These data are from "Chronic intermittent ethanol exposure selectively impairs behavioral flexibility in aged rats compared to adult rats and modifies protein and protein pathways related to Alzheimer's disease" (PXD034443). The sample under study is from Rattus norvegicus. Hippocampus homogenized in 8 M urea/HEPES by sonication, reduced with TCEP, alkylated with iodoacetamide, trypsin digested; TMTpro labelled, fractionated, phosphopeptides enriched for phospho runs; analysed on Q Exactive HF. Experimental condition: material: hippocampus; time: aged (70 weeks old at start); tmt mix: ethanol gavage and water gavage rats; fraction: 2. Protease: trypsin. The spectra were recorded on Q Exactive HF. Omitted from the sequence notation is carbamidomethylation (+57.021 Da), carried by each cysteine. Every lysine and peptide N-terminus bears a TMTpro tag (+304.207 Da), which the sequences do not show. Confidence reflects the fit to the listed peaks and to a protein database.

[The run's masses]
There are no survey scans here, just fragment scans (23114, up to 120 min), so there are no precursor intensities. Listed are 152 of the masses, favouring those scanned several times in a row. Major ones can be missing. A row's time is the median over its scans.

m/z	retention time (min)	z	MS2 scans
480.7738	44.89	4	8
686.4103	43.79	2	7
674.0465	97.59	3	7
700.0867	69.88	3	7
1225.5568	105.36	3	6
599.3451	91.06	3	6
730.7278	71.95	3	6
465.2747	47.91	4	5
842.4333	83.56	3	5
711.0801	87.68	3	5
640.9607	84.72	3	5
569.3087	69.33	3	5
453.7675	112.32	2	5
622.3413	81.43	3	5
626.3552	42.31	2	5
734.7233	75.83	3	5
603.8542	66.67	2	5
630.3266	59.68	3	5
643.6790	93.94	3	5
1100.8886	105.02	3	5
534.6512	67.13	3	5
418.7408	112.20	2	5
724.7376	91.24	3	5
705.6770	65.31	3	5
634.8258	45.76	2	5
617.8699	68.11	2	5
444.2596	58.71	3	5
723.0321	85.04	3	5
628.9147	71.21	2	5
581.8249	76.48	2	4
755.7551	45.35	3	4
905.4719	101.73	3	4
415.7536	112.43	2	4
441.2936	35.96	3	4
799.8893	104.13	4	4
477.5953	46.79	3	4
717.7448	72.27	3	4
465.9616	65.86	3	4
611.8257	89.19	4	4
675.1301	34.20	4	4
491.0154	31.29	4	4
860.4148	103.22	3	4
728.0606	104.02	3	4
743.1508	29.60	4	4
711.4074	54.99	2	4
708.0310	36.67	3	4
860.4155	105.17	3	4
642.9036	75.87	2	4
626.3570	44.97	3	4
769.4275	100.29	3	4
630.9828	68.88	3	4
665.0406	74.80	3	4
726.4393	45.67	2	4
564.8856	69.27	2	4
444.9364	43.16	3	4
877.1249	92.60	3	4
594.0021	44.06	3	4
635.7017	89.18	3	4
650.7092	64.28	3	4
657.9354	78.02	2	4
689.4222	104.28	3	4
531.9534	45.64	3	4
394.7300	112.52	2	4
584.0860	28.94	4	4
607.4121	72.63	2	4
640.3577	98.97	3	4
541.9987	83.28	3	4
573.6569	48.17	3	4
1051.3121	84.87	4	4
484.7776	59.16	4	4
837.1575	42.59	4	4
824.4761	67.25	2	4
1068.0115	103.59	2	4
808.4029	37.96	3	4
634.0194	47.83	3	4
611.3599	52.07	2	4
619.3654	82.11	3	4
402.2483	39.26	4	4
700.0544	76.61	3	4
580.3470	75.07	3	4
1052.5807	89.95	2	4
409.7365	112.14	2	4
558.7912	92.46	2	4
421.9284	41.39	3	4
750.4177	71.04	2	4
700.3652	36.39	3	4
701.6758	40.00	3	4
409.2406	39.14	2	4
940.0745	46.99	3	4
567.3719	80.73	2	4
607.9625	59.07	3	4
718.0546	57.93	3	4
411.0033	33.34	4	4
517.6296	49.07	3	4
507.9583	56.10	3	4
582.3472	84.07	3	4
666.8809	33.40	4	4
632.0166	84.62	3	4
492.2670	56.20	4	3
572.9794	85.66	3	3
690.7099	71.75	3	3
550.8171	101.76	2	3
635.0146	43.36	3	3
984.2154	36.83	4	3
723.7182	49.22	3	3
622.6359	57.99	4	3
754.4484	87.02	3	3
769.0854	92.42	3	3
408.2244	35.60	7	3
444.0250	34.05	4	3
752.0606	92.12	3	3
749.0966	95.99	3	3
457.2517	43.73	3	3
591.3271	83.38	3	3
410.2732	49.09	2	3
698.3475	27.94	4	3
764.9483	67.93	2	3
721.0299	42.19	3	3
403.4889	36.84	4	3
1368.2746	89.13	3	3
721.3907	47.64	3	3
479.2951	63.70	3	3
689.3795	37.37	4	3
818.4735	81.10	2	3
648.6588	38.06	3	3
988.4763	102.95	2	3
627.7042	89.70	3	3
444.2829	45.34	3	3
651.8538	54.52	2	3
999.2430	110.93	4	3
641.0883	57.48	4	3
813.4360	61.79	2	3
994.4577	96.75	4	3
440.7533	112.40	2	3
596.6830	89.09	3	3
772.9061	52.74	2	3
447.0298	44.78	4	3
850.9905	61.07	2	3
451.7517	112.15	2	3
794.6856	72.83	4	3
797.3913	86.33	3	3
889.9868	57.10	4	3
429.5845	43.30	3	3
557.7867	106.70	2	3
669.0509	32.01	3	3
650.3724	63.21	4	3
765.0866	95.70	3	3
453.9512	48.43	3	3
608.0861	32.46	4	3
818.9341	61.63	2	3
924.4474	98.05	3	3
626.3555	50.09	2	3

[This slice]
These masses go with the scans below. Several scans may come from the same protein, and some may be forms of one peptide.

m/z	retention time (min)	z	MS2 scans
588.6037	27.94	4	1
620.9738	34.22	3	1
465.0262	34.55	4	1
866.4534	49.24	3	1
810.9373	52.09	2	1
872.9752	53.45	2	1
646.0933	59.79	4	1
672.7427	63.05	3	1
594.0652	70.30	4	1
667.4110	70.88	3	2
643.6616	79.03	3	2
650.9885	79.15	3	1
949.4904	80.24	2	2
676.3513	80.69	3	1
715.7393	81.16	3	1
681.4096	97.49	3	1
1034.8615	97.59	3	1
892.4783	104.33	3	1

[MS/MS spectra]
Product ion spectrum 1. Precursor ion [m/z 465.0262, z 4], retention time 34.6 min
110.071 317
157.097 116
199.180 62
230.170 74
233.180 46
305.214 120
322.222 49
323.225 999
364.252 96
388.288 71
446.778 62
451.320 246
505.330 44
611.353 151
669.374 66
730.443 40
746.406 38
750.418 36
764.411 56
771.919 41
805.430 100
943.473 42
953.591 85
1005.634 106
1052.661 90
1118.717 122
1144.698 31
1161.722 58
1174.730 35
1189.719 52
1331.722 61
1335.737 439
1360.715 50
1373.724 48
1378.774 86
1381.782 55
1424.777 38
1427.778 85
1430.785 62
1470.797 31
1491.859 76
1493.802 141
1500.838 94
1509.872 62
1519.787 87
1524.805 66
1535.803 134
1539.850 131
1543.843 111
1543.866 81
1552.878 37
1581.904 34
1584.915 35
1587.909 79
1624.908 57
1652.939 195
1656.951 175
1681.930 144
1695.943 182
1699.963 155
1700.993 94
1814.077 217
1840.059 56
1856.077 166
Call: no reliable match

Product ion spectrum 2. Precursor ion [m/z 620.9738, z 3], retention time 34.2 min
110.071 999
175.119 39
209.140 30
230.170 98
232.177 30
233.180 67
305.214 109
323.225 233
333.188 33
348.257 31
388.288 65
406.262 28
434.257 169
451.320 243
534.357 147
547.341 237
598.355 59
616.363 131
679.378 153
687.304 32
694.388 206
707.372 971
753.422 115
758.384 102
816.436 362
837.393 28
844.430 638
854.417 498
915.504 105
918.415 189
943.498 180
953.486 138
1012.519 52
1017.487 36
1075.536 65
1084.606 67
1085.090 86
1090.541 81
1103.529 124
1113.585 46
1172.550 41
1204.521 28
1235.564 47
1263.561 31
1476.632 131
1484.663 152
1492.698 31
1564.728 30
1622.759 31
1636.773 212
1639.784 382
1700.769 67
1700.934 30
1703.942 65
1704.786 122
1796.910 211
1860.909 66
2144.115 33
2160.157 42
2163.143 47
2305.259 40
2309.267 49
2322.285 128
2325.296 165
Call: ELCHVCCM[Oxidation]K
Match confidence: 99%
Competing matches: none
Protein: Disintegrin and metalloproteinase domain-containing protein 10 (Adam10, Q10743)
Peak annotations: y(1) = 451.320; y(2) = 598.355; y(3) = 758.384; y(4) = 918.415; y(5) = 1017.487; b(1) = 434.257; b(2) = 547.341; b(3) = 707.372; b(4) = 844.430; b(5) = 943.498; b(6) = 1103.529; b(7) = 1263.561; y(2)-CH4SO = 534.357; y(3)-CH4SO = 694.388; y(4)-CH4SO = 854.417; y(5)-CH4SO = 953.486; y(6)-CH4SO = 1090.541; a(1) = 406.262; a(3) = 679.378; a(4) = 816.436; a(5) = 915.504; a(6) = 1075.536; a(7) = 1235.564; precursor = 1860.909; H immonium = 110.071; tag ion = 305.214

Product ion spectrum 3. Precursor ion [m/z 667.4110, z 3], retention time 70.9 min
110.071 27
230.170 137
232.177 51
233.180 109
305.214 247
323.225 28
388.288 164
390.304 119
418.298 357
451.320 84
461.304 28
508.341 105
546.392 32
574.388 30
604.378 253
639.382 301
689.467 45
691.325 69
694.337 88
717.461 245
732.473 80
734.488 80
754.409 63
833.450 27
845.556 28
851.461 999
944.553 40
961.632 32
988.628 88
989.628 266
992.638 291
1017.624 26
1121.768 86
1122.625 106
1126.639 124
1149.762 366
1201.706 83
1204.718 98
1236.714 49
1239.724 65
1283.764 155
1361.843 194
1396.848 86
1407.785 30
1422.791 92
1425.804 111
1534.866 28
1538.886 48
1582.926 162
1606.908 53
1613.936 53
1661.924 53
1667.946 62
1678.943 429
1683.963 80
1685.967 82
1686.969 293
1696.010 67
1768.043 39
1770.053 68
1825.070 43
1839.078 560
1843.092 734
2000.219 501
Call: LWLKPDMGK
Match confidence: 99%
Competing matches: none
Protein: Rabphilin-3A (Rph3a, P47709)
Peak annotations: y(1) = 451.320; y(2) = 508.341; y(3) = 639.382; y(4) = 754.409; y(5) = 851.461; y(6) = 1283.764; y(7) = 1396.848; y(8) = 1582.926; b(1) = 418.298; b(2) = 604.378; b(3) = 717.461; b(4) = 1149.762; b(6) = 1361.843; y(5)-H2O = 833.450; a(1) = 390.304; a(3) = 689.467; a(4) = 1121.768; precursor = 2000.219; internal WLK = 732.473; tag ion = 305.214

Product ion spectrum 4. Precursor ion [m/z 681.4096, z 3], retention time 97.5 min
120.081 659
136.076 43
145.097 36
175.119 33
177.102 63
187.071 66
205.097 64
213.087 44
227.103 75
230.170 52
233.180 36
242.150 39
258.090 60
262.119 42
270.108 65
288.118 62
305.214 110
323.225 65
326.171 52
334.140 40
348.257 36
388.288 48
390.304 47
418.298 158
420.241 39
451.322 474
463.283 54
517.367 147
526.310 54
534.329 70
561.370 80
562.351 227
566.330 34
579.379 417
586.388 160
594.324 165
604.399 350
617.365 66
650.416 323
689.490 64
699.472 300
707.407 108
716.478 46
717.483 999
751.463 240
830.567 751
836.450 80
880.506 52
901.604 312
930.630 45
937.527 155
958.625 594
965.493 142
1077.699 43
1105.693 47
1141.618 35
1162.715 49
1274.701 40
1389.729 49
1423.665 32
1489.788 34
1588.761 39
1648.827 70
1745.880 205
Call: IVSLLAGFGETAQK
Match confidence: 99%
Competing matches: none
Protein: Legumain (Lgmn, Q9R0J8)
Peak annotations: y(1) = 451.322; y(2) = 579.379; y(3) = 650.416; y(4) = 751.463; y(5) = 880.506; y(6) = 937.527; y(8) = 1141.618; b(1) = 418.298; b(2) = 517.367; b(3) = 604.399; b(4) = 717.483; b(5) = 830.567; b(6) = 901.604; b(7) = 958.625; b(8) = 1105.693; b(9) = 1162.715; y(2)-H2O = 561.370; y(2)-NH3 = 562.351; b(3)-H2O = 586.388; b(4)-H2O = 699.472; a(1) = 390.304; a(4) = 689.490; a(7) = 930.630; a(8) = 1077.699; internal GF-CO = 177.102; internal GE = 187.071; internal GF = 205.097; internal LAG = 242.150; internal GFG = 262.119; internal GET-H2O = 270.108; internal GET = 288.118; internal FGE = 334.140; F immonium = 120.081; tag ion = 305.214

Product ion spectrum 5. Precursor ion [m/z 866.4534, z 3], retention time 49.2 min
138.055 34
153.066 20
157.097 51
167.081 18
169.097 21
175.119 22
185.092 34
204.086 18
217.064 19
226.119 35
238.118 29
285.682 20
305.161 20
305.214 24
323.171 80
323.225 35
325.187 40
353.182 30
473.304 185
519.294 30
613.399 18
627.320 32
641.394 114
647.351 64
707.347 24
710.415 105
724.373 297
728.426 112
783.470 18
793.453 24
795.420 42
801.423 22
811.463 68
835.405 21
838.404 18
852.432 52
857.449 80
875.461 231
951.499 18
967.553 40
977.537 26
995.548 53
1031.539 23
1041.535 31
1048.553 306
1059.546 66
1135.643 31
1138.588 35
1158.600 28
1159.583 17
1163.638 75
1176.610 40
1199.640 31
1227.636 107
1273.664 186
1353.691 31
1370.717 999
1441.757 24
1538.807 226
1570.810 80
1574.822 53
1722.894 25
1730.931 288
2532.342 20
Call: PAPASM[Oxidation]PSPAPPQPVQPGPPGGSR
Match confidence: 99%
Competing matches: none
Protein: Rabphilin-3A (Rph3a, P47709)
Peak annotations: y(1) = 175.119; y(7) = 627.320; y(8) = 724.373; y(9) = 852.432; y(10) = 951.499; y(11) = 1048.553; y(12) = 1176.610; y(13) = 1273.664; y(14) = 1370.717; y(15) = 1441.757; y(16) = 1538.807; y(18) = 1722.894; b(2) = 473.304; b(4) = 641.394; b(5) = 728.426; b(6) = 875.461; b(8) = 1059.546; b(10) = 1227.636; y(7)-H2O 2+ = 305.161; y(8)-NH3 = 707.347; y(9)-NH3 = 835.405; y(12)-H2O = 1158.600; y(12)-NH3 = 1159.583; y(14)-NH3 = 1353.691; b(5)-H2O = 710.415; b(6)-CH4SO = 811.463; b(6)-H2O = 857.449; b(8)-CH4SO = 995.548; b(8)-H2O = 1041.535; b(9)-H2O = 1138.588; b(10)-CH4SO = 1163.638; a(4) = 613.399; a(10) = 1199.640; internal PS-CO = 157.097; internal PS-H2O = 167.081; internal AP = 169.097; internal PS = 185.092; internal PQ = 226.119; internal PPQ = 323.171; internal QPV = 325.187; internal PSPA = 353.182; internal PPQPV = 519.294; internal PPQPVQ = 647.351; tag ion = 305.214

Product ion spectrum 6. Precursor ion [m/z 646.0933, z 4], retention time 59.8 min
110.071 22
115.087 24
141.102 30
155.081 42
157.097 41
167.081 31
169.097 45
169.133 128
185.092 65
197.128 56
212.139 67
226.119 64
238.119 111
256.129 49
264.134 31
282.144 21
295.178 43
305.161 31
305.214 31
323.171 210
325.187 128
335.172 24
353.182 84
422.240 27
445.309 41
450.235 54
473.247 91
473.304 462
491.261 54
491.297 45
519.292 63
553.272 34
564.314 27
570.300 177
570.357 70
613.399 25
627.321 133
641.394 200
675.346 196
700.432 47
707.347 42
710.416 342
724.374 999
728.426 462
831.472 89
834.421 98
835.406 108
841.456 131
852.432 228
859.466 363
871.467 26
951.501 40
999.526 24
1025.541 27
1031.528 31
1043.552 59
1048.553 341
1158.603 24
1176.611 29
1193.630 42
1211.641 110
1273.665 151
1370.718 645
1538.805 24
Relative to scan 5, this peptide measures about 15.99 Da lighter. Shared peaks include scan 5's y(8), y(9), y(10), y(11), y(12), y(13), y(14) and y(16). Shifted by that mass: scan 5's b(6) to 859.466, b(8) to 1043.552, b(10) to 1211.641.
Call: PAPASMPSPAPPQPVQPGPPGGSR
Match confidence: 99%
Competing matches: none
Protein: Rabphilin-3A (Rph3a, P47709)
Peak annotations: y(5) = 473.247; y(6) = 570.300; y(7) = 627.321; y(8) = 724.374; y(9) = 852.432; y(10) = 951.501; y(11) = 1048.553; y(12) = 1176.611; y(13) = 1273.665; y(14) = 1370.718; y(16) = 1538.805; b(2) = 473.304; b(3) = 570.357; b(4) = 641.394; b(5) = 728.426; b(6) = 859.466; b(8) = 1043.552; b(10) = 1211.641; y(6)-NH3 = 553.272; y(7)-H2O 2+ = 305.161; y(8)-NH3 = 707.347; y(9)-H2O = 834.421; y(9)-NH3 = 835.406; y(11)-NH3 = 1031.528; y(12)-H2O = 1158.603; b(5)-H2O = 710.416; b(6)-H2O = 841.456; b(8)-H2O = 1025.541; b(10)-H2O = 1193.630; a(2) = 445.309; a(4) = 613.399; a(5) = 700.432; a(6) = 831.472; internal AP-CO = 141.102; internal PG = 155.081; internal PS-CO = 157.097; internal PS-H2O = 167.081; internal AP = 169.097; internal PV-CO = 169.133; internal PS = 185.092; internal PV = 197.128; internal PQ = 226.119; internal PAS-H2O = 238.119; internal PAS = 256.129; internal PSP-H2O = 264.134; internal PSP = 282.144; internal PPQ = 323.171; internal QPV = 325.187; internal PSPA = 353.182; internal PQPV = 422.240; internal PSPAP = 450.235; internal PAPPQ = 491.261; internal PPQPV = 519.292; tag ion = 305.214

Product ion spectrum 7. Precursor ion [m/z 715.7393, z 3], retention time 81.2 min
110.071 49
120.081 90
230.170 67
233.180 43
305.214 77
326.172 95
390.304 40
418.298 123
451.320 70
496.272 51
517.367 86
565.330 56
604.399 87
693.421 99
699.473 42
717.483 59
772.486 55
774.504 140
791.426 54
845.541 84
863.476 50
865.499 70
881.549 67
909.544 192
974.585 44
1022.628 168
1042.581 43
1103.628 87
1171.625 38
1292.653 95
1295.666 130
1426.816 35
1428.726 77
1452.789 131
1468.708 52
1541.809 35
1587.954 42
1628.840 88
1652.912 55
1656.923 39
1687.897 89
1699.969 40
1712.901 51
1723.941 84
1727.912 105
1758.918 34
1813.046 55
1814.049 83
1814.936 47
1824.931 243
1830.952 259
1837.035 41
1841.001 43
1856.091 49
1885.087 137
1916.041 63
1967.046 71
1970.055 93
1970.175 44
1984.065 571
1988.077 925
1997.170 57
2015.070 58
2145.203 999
Call: LVSIGAEEIVDGNAK plus a sodium ion in place of a proton (+21.982 Da), site not determined
Match confidence: 90%
Competing matches: none
Protein: Alpha-actinin-4 (Actn4, Q9QXQ0)
Peak annotations: y(1) = 451.320; y(4) = 693.421; y(7) = 1042.581; y(8) = 1171.625; y(11) = 1428.726; y(12) = 1541.809; y(13) = 1628.840; y(14) = 1727.912; b(1) = 418.298; b(2) = 517.367; b(3) = 604.399; b(4) = 717.483; b(5) = 774.504; b(6) = 845.541; b(7) = 974.585; b(8) = 1103.628; b(11) = 1452.789; b(4)-H2O = 699.473; a(1) = 390.304; precursor = 2145.203; tag ion = 305.214

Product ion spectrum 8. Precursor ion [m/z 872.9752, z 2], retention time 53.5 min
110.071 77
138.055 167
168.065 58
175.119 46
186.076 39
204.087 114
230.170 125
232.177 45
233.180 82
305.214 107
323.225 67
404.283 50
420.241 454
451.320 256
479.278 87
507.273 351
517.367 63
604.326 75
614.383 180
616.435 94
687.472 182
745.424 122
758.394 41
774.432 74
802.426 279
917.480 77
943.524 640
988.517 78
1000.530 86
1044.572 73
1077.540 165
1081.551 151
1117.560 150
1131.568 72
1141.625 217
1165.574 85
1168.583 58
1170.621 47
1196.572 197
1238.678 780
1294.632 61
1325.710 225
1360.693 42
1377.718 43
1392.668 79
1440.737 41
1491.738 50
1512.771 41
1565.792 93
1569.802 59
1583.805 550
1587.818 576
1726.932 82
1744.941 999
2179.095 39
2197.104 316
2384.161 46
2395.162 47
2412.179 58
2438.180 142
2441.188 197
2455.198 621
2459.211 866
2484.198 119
Call: DSPPTPTMYK
Match confidence: 99%
Competing matches: none
Protein: Palmitoyltransferase ZDHHC5 (Zdhhc5, Q2THW7)
Peak annotations: y(1) = 451.320; y(2) = 614.383; y(3) = 745.424; y(5) = 943.524; y(6) = 1044.572; y(7) = 1141.625; y(8) = 1238.678; y(9) = 1325.710; b(1) = 420.241; b(2) = 507.273; b(3) = 604.326; b(5) = 802.426; b(7) = 1000.530; b(8) = 1131.568; b(9) = 1294.632; a(2) = 479.278; a(5) = 774.432; precursor = 1744.941; tag ion = 305.214

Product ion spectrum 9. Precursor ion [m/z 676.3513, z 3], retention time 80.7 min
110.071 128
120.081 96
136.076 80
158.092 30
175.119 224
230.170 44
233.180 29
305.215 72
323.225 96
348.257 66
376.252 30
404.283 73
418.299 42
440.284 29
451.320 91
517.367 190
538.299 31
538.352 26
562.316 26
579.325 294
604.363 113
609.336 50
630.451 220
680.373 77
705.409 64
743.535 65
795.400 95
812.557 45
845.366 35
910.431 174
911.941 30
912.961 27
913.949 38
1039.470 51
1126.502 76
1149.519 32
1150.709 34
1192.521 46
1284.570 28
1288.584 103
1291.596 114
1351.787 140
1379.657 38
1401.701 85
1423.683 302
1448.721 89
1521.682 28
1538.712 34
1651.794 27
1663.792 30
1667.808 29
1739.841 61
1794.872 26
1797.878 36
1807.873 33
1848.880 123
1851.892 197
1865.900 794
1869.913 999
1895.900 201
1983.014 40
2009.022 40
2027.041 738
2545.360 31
Call: AIDTIYQTTDFSGIR plus a sodium ion in place of a proton (+21.982 Da), site not determined
Match confidence: 90%
Competing matches: none
Protein: Disintegrin and metalloproteinase domain-containing protein 10 (Adam10, Q10743)
Peak annotations: y(1) = 175.119; y(5) = 579.325; y(12) = 1423.683; y(13) = 1538.712; y(14) = 1651.794; b(1) = 376.252; b(3) = 604.363; b(4) = 705.409; b(10) = 1448.721; b(13) = 1739.841; y(1)-NH3 = 158.092; y(10)-NH3 = 1192.521; y(13)-NH3 = 1521.682; a(1) = 348.257; precursor = 2027.041; F immonium = 120.081; Y immonium = 136.076; tag ion = 305.215

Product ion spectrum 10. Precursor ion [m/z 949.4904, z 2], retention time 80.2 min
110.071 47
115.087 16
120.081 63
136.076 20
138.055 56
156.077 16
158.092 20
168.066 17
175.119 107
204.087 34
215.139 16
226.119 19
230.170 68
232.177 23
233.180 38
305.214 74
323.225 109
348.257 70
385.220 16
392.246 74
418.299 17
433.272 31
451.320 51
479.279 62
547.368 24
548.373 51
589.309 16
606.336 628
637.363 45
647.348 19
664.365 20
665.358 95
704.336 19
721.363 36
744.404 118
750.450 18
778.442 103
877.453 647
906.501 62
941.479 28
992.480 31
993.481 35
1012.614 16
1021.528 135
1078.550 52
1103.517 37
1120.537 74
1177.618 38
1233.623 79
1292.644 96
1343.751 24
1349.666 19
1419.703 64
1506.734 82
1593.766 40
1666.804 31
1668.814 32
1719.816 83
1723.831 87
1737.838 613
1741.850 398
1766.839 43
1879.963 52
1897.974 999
Call: SSWLQDGVDGFQVR
Match confidence: 99%
Competing matches: none
Protein: Amino acid transporter heavy chain SLC3A2 (Slc3a2, Q794F9)
Peak annotations: y(1) = 175.119; y(5) = 606.336; y(6) = 721.363; y(8) = 877.453; y(9) = 992.480; y(10) = 1120.537; y(11) = 1233.623; y(12) = 1419.703; y(13) = 1506.734; b(1) = 392.246; b(2) = 479.279; b(3) = 665.358; b(4) = 778.442; b(5) = 906.501; b(6) = 1021.528; b(7) = 1078.550; b(8) = 1177.618; b(9) = 1292.644; b(10) = 1349.666; y(1)-NH3 = 158.092; y(3)-NH3 = 385.220; y(5)-NH3 = 589.309; y(6)-NH3 = 704.336; y(10)-NH3 = 1103.517; b(3)-H2O = 647.348; a(3) = 637.363; a(4) = 750.450; precursor = 1897.974; F immonium = 120.081; tag ion = 305.214; y(9) isotope = 993.481

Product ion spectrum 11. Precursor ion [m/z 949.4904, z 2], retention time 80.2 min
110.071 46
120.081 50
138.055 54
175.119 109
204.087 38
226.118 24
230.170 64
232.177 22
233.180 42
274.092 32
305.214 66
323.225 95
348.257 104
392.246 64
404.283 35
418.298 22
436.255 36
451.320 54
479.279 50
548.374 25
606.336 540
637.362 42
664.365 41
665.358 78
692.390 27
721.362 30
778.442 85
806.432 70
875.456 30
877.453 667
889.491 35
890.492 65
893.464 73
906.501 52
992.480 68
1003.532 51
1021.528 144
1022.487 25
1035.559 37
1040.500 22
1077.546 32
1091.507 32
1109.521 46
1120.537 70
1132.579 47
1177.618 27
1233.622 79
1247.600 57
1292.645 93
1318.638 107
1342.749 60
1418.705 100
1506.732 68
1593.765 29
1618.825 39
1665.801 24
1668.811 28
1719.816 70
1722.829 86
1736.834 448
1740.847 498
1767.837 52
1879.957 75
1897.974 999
Same precursor as scan 10 and at about the same time. Shared peaks include that scan's y(1), y(5), y(6), y(8), y(9), y(10), y(11) and y(13).
Call: SSWLQDGVDGFQVR
Match confidence: 99%
Competing matches: none
Protein: Amino acid transporter heavy chain SLC3A2 (Slc3a2, Q794F9)
Peak annotations: y(1) = 175.119; y(5) = 606.336; y(6) = 721.362; y(8) = 877.453; y(9) = 992.480; y(10) = 1120.537; y(11) = 1233.622; y(13) = 1506.732; b(1) = 392.246; b(2) = 479.279; b(3) = 665.358; b(4) = 778.442; b(5) = 906.501; b(6) = 1021.528; b(8) = 1177.618; b(9) = 1292.645; a(3) = 637.362; precursor = 1897.974; F immonium = 120.081; tag ion = 305.214

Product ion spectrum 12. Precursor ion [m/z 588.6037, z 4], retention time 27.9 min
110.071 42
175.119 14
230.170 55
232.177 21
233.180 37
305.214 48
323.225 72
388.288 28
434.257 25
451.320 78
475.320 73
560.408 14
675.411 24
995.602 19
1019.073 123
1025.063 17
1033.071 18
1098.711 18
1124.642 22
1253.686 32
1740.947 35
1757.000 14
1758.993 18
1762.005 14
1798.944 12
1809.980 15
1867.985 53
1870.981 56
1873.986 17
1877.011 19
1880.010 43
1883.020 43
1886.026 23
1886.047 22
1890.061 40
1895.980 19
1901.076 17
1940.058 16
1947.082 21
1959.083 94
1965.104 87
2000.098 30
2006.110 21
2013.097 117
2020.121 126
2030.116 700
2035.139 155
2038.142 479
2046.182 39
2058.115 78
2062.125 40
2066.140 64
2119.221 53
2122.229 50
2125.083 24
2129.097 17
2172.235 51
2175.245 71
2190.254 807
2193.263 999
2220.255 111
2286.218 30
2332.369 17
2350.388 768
Call: EKEEESQKK
Match confidence: 90%
Competing matches: none
Protein: Uveal autoantigen with coiled-coil domains and ankyrin repeats (Uaca, A6J551)
Peak annotations: y(1) = 451.320; y(4) = 1098.711; b(1) = 434.257; b(3) = 995.602; b(4) = 1124.642; b(5) = 1253.686; b(8) = 1901.076; tag ion = 305.214

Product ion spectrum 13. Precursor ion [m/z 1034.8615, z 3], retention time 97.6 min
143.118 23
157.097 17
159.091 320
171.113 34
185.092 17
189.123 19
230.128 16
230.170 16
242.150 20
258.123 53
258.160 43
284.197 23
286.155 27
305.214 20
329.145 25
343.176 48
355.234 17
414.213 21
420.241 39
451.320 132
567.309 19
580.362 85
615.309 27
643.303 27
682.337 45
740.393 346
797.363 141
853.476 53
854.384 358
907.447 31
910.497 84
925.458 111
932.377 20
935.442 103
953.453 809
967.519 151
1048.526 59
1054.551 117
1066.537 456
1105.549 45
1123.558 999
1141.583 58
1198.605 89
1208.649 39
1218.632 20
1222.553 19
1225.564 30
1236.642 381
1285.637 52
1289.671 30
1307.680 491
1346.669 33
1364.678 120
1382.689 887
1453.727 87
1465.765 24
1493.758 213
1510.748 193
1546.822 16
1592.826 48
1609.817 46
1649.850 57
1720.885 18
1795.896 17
Call: DFDDGVLGLAWVGAPSGSSGGICEK
Match confidence: 99%
Competing matches: none
Protein: Disintegrin and metalloproteinase domain-containing protein 10 (Adam10, Q10743)
Peak annotations: y(1) = 451.320; y(2) = 580.362; y(3) = 740.393; y(4) = 853.476; y(5) = 910.497; y(6) = 967.519; y(7) = 1054.551; y(8) = 1141.583; y(9) = 1198.605; y(10) = 1285.637; y(11) = 1382.689; y(12) = 1453.727; y(13) = 1510.748; y(14) = 1609.817; y(15) = 1795.896; b(1) = 420.241; b(2) = 567.309; b(3) = 682.337; b(4) = 797.363; b(5) = 854.384; b(6) = 953.453; b(7) = 1066.537; b(8) = 1123.558; b(9) = 1236.642; b(10) = 1307.680; b(11) = 1493.758; b(12) = 1592.826; b(13) = 1649.850; b(14) = 1720.885; y(11)-H2O = 1364.678; y(16)-NH3 2+ = 925.458; b(6)-H2O = 935.442; b(7)-H2O = 1048.526; b(8)-H2O = 1105.549; b(9)-H2O = 1218.632; b(10)-H2O = 1289.671; a(9) = 1208.649; a(11) = 1465.765; internal LG-CO = 143.118; internal GV = 157.097; internal LG = 171.113; internal PS = 185.092; internal AW-CO = 230.128; internal GLA = 242.150; internal AW = 258.123; internal WV-CO = 258.160; internal LGL = 284.197; internal WV = 286.155; internal PSGS = 329.145; internal WVG = 343.176; internal LGLA = 355.234; internal AWVG = 414.213; W immonium = 159.091; tag ion = 305.214

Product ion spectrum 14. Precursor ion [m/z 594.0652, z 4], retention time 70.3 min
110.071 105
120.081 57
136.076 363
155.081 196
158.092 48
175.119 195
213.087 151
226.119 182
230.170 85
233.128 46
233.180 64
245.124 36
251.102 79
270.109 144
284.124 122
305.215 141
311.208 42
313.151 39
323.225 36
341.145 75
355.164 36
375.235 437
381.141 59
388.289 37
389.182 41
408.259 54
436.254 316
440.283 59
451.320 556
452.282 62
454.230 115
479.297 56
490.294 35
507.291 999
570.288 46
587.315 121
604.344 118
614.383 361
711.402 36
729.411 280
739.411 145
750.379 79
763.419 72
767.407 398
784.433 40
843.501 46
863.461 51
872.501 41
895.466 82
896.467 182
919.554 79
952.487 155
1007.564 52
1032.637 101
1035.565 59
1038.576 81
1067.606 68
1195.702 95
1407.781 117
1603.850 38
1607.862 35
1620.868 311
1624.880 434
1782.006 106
Call: MAPYQGPDAAPGALDYK
Match confidence: 99%
Competing matches: none
Protein: Alpha-actinin-4 (Actn4, Q9QXQ0)
Peak annotations: y(1) = 451.320; y(2) = 614.383; y(3) = 729.411; y(7) = 1067.606; b(1) = 436.254; b(2) = 507.291; b(3) = 604.344; b(4) = 767.407; b(5) = 895.466; b(6) = 952.487; y(3)-H2O = 711.402; a(1) = 408.259; a(2) = 479.297; a(4) = 739.411; internal GP = 155.081; internal PD = 213.087; internal APG = 226.119; internal GPD = 270.109; internal PDA = 284.124; internal GPDA = 341.145; internal PDAA = 355.164; internal PYQ = 389.182; internal PGALD = 454.230; Y immonium = 136.076; tag ion = 305.215

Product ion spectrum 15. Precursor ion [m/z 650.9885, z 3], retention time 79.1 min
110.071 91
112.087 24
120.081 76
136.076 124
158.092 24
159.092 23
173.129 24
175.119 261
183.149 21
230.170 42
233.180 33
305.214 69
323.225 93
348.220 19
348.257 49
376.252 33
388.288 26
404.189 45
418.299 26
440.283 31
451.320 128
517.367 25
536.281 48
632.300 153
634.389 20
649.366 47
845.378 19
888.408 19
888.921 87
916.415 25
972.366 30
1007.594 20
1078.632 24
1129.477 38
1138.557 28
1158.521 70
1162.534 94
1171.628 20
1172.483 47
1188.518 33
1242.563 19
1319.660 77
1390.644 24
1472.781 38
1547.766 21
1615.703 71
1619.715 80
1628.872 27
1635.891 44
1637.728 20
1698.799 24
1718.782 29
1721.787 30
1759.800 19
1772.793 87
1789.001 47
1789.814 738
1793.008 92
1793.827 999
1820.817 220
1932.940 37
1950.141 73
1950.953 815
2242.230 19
Call: ACLISLGYDVENDR with a sodium ion in place of a proton (+21.982 Da); the site is not settled
Match confidence: 40%
Competing matches: none
Protein: Alpha-actinin-4 (Actn4, Q9QXQ0), if the peptide is right
Peak annotations: y(1) = 175.119; y(3) = 404.189; y(5) = 632.300; b(1) = 376.252; b(2) = 536.281; b(3) = 649.366; b(9) = 1319.660; b(11) = 1547.766; y(1)-NH3 = 158.092; y(8)-NH3 = 972.366; y(10)-NH3 = 1172.483; b(13)-NH3 = 1759.800; a(1) = 348.257; precursor = 1950.953; R-NH3 immonium = 112.087; Y immonium = 136.076; tag ion = 305.214

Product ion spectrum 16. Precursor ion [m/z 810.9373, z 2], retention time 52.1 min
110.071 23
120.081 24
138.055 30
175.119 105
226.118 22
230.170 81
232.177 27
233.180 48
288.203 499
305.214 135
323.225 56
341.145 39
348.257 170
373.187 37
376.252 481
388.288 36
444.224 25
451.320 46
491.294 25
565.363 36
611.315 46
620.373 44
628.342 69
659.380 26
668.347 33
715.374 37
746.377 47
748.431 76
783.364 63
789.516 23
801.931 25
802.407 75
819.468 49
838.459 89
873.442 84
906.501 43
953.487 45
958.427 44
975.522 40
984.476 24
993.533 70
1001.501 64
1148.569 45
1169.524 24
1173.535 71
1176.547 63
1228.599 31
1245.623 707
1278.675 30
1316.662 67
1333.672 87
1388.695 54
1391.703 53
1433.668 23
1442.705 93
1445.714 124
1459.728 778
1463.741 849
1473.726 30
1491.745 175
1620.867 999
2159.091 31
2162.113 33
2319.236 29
Call: APFQASSPQDLR
Match confidence: 99%
Competing matches: none
Protein: Serine/threonine-protein kinase (Ulk1, D3ZMG0)
Peak annotations: y(1) = 175.119; y(2) = 288.203; y(5) = 628.342; y(6) = 715.374; y(7) = 802.407; y(8) = 873.442; y(9) = 1001.501; y(10) = 1148.569; y(11) = 1245.623; b(1) = 376.252; b(3) = 620.373; b(4) = 748.431; b(5) = 819.468; b(6) = 906.501; b(7) = 993.533; b(10) = 1333.672; y(5)-NH3 = 611.315; y(9)-NH3 = 984.476; y(11)-NH3 = 1228.599; b(7)-H2O = 975.522; a(1) = 348.257; precursor-H2O 2+ = 801.931; precursor = 1620.867; internal PQD = 341.145; internal PFQ = 373.187; internal PFQA = 444.224; F immonium = 120.081; tag ion = 305.214

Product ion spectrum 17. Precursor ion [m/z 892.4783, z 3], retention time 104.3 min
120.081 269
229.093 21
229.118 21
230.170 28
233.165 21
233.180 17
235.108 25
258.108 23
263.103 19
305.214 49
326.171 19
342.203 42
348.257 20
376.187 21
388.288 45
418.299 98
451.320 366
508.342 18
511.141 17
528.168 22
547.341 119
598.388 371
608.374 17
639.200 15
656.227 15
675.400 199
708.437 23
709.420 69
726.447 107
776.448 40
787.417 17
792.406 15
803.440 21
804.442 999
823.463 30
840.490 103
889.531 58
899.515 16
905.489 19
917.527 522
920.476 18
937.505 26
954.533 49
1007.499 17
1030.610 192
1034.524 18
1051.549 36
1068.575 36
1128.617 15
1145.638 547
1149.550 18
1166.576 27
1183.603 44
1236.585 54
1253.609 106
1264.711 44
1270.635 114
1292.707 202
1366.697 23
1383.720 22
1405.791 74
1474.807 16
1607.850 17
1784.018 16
Call: LEQEILDFISDNNNQFK
Match confidence: 99%
Competing matches: none
Protein: R3H domain containing 2 (R3hdm2, A0A0G2K4E8)
Peak annotations: y(1) = 451.320; y(2) = 598.388; y(3) = 726.447; y(4) = 840.490; y(5) = 954.533; y(6) = 1068.575; y(7) = 1183.603; y(8) = 1270.635; y(9) = 1383.720; b(1) = 418.299; b(2) = 547.341; b(3) = 675.400; b(4) = 804.442; b(5) = 917.527; b(6) = 1030.610; b(7) = 1145.638; b(8) = 1292.707; b(9) = 1405.791; b(11) = 1607.850; y(3)-H2O = 708.437; y(3)-NH3 = 709.420; y(4)-NH3 = 823.463; y(5)-NH3 = 937.505; y(6)-NH3 = 1051.549; y(7)-NH3 = 1166.576; y(8)-NH3 = 1253.609; y(9)-NH3 = 1366.697; b(4)-NH3 = 787.417; b(5)-H2O = 899.515; b(7)-NH3 = 1128.617; b(10)-H2O = 1474.807; a(4) = 776.448; a(5) = 889.531; a(8) = 1264.711; internal NN = 229.093; internal LD = 229.118; internal DF-CO = 235.108; internal EQ = 258.108; internal DF = 263.103; internal ILD = 342.203; internal LDF = 376.187; F immonium = 120.081; tag ion = 305.214

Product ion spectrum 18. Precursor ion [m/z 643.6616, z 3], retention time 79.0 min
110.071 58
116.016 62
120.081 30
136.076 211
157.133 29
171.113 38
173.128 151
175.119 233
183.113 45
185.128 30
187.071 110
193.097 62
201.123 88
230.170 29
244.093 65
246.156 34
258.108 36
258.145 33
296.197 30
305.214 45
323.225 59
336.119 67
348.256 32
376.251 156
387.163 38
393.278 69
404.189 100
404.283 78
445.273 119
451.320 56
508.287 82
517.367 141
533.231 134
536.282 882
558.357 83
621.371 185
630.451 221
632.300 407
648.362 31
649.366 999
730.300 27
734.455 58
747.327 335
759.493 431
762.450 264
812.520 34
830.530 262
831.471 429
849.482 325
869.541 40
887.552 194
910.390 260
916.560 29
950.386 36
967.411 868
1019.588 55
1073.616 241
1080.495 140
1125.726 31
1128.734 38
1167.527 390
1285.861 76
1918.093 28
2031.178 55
Call: ACLISLGYDVENDR
Match confidence: 99%
Competing matches: none
Protein: Alpha-actinin-4 (Actn4, Q9QXQ0)
Peak annotations: y(1) = 175.119; y(3) = 404.189; y(4) = 533.231; y(5) = 632.300; y(6) = 747.327; y(7) = 910.390; y(8) = 967.411; y(9) = 1080.495; y(10) = 1167.527; b(1) = 376.251; b(2) = 536.282; b(3) = 649.366; b(4) = 762.450; b(5) = 849.482; b(7) = 1019.588; y(3)-NH3 = 387.163; y(6)-NH3 = 730.300; y(8)-NH3 = 950.386; b(5)-H2O = 831.471; a(1) = 348.256; a(2) = 508.287; a(3) = 621.371; a(4) = 734.455; internal LG = 171.113; internal IS-CO = 173.128; internal IS-H2O = 183.113; internal IS = 201.123; internal EN = 244.093; internal SLG = 258.145; internal GYD = 336.119; Y immonium = 136.076; tag ion = 305.214

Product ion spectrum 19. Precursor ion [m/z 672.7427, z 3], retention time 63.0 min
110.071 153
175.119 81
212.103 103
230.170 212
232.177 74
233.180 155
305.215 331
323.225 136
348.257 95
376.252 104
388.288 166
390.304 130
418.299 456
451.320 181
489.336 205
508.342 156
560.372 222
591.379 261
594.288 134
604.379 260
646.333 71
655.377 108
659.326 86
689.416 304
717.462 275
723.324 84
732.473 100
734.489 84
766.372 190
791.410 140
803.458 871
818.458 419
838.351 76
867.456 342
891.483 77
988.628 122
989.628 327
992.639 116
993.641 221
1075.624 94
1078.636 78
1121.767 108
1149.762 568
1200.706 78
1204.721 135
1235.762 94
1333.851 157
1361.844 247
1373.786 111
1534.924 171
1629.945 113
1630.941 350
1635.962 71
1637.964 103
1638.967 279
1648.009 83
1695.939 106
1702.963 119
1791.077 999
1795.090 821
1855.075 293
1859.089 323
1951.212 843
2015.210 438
Compared with scan 3, the neutral mass is about 16.00 Da heavier. Recurring here: scan 3's b(1), b(2), b(3), b(4), b(6), y(1) and y(2). Moved by the same mass: scan 3's y(3) to 655.377, y(5) to 867.456.
Call: LWLKPDM[Oxidation]GK
Match confidence: 99%
Competing matches: none
Protein: Rabphilin-3A (Rph3a, P47709)
Peak annotations: y(1) = 451.320; y(2) = 508.342; y(3) = 655.377; y(5) = 867.456; b(1) = 418.299; b(2) = 604.379; b(3) = 717.462; b(4) = 1149.762; b(6) = 1361.844; y(3)-CH4SO = 591.379; y(5)-CH4SO = 803.458; y(6)-CH4SO = 1235.762; y(8)-CH4SO = 1534.924; a(1) = 390.304; a(4) = 1121.767; a(6) = 1333.851; tag ion = 305.215

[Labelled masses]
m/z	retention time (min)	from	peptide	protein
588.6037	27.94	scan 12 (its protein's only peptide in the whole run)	EKEEESQKK	Uaca (rests on one peptide)
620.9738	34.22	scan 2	ELCHVCCM[Oxidation]K	Adam10
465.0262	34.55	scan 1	unknown	-
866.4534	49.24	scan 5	PAPASM[Oxidation]PSPAPPQPVQPGPPGGSR	Rph3a
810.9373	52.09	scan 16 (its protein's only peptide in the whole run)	APFQASSPQDLR	Ulk1 (rests on one peptide)
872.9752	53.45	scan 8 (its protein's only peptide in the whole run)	DSPPTPTMYK	Zdhhc5 (rests on one peptide)
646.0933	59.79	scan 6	PAPASMPSPAPPQPVQPGPPGGSR	Rph3a
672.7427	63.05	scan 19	LWLKPDM[Oxidation]GK	Rph3a
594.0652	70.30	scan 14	MAPYQGPDAAPGALDYK	Actn4
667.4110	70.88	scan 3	LWLKPDMGK	Rph3a
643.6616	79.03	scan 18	ACLISLGYDVENDR	Actn4
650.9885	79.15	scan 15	ACLISLGYDVENDR with a sodium ion in place of a proton (+21.982 Da); the site is not settled (only a guess)	Actn4, if the peptide is right
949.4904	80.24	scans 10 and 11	SSWLQDGVDGFQVR	Slc3a2
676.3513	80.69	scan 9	AIDTIYQTTDFSGIR with a sodium ion in place of a proton (+21.982 Da); the site is not settled	Adam10
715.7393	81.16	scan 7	LVSIGAEEIVDGNAK with a sodium ion in place of a proton (+21.982 Da) (unlocalised)	Actn4
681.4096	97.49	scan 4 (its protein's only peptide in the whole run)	IVSLLAGFGETAQK	Lgmn (rests on one peptide)
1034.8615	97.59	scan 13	DFDDGVLGLAWVGAPSGSSGGICEK	Adam10
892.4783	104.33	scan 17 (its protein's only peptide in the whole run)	LEQEILDFISDNNNQFK	R3hdm2 (rests on one peptide)

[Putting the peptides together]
- Scans 2, 9 and 13: 3 peptides of Disintegrin and metalloproteinase domain-containing protein 10 (Adam10, Q10743). These scans cover residues 253-267, 323-347 and 593-601 of its 749 residues.
- Scans 3, 5, 6 and 19: 2 peptides of Rabphilin-3A (Rph3a, P47709). These scans cover residues 280-303 and 582-590 of its 684 residues.
- Scans 7, 14 and 18: 3 peptides of Alpha-actinin-4 (Actn4, Q9QXQ0). These scans cover residues 126-140, 792-805 and 883-899 of its 911 residues. Scan 15 may belong here too.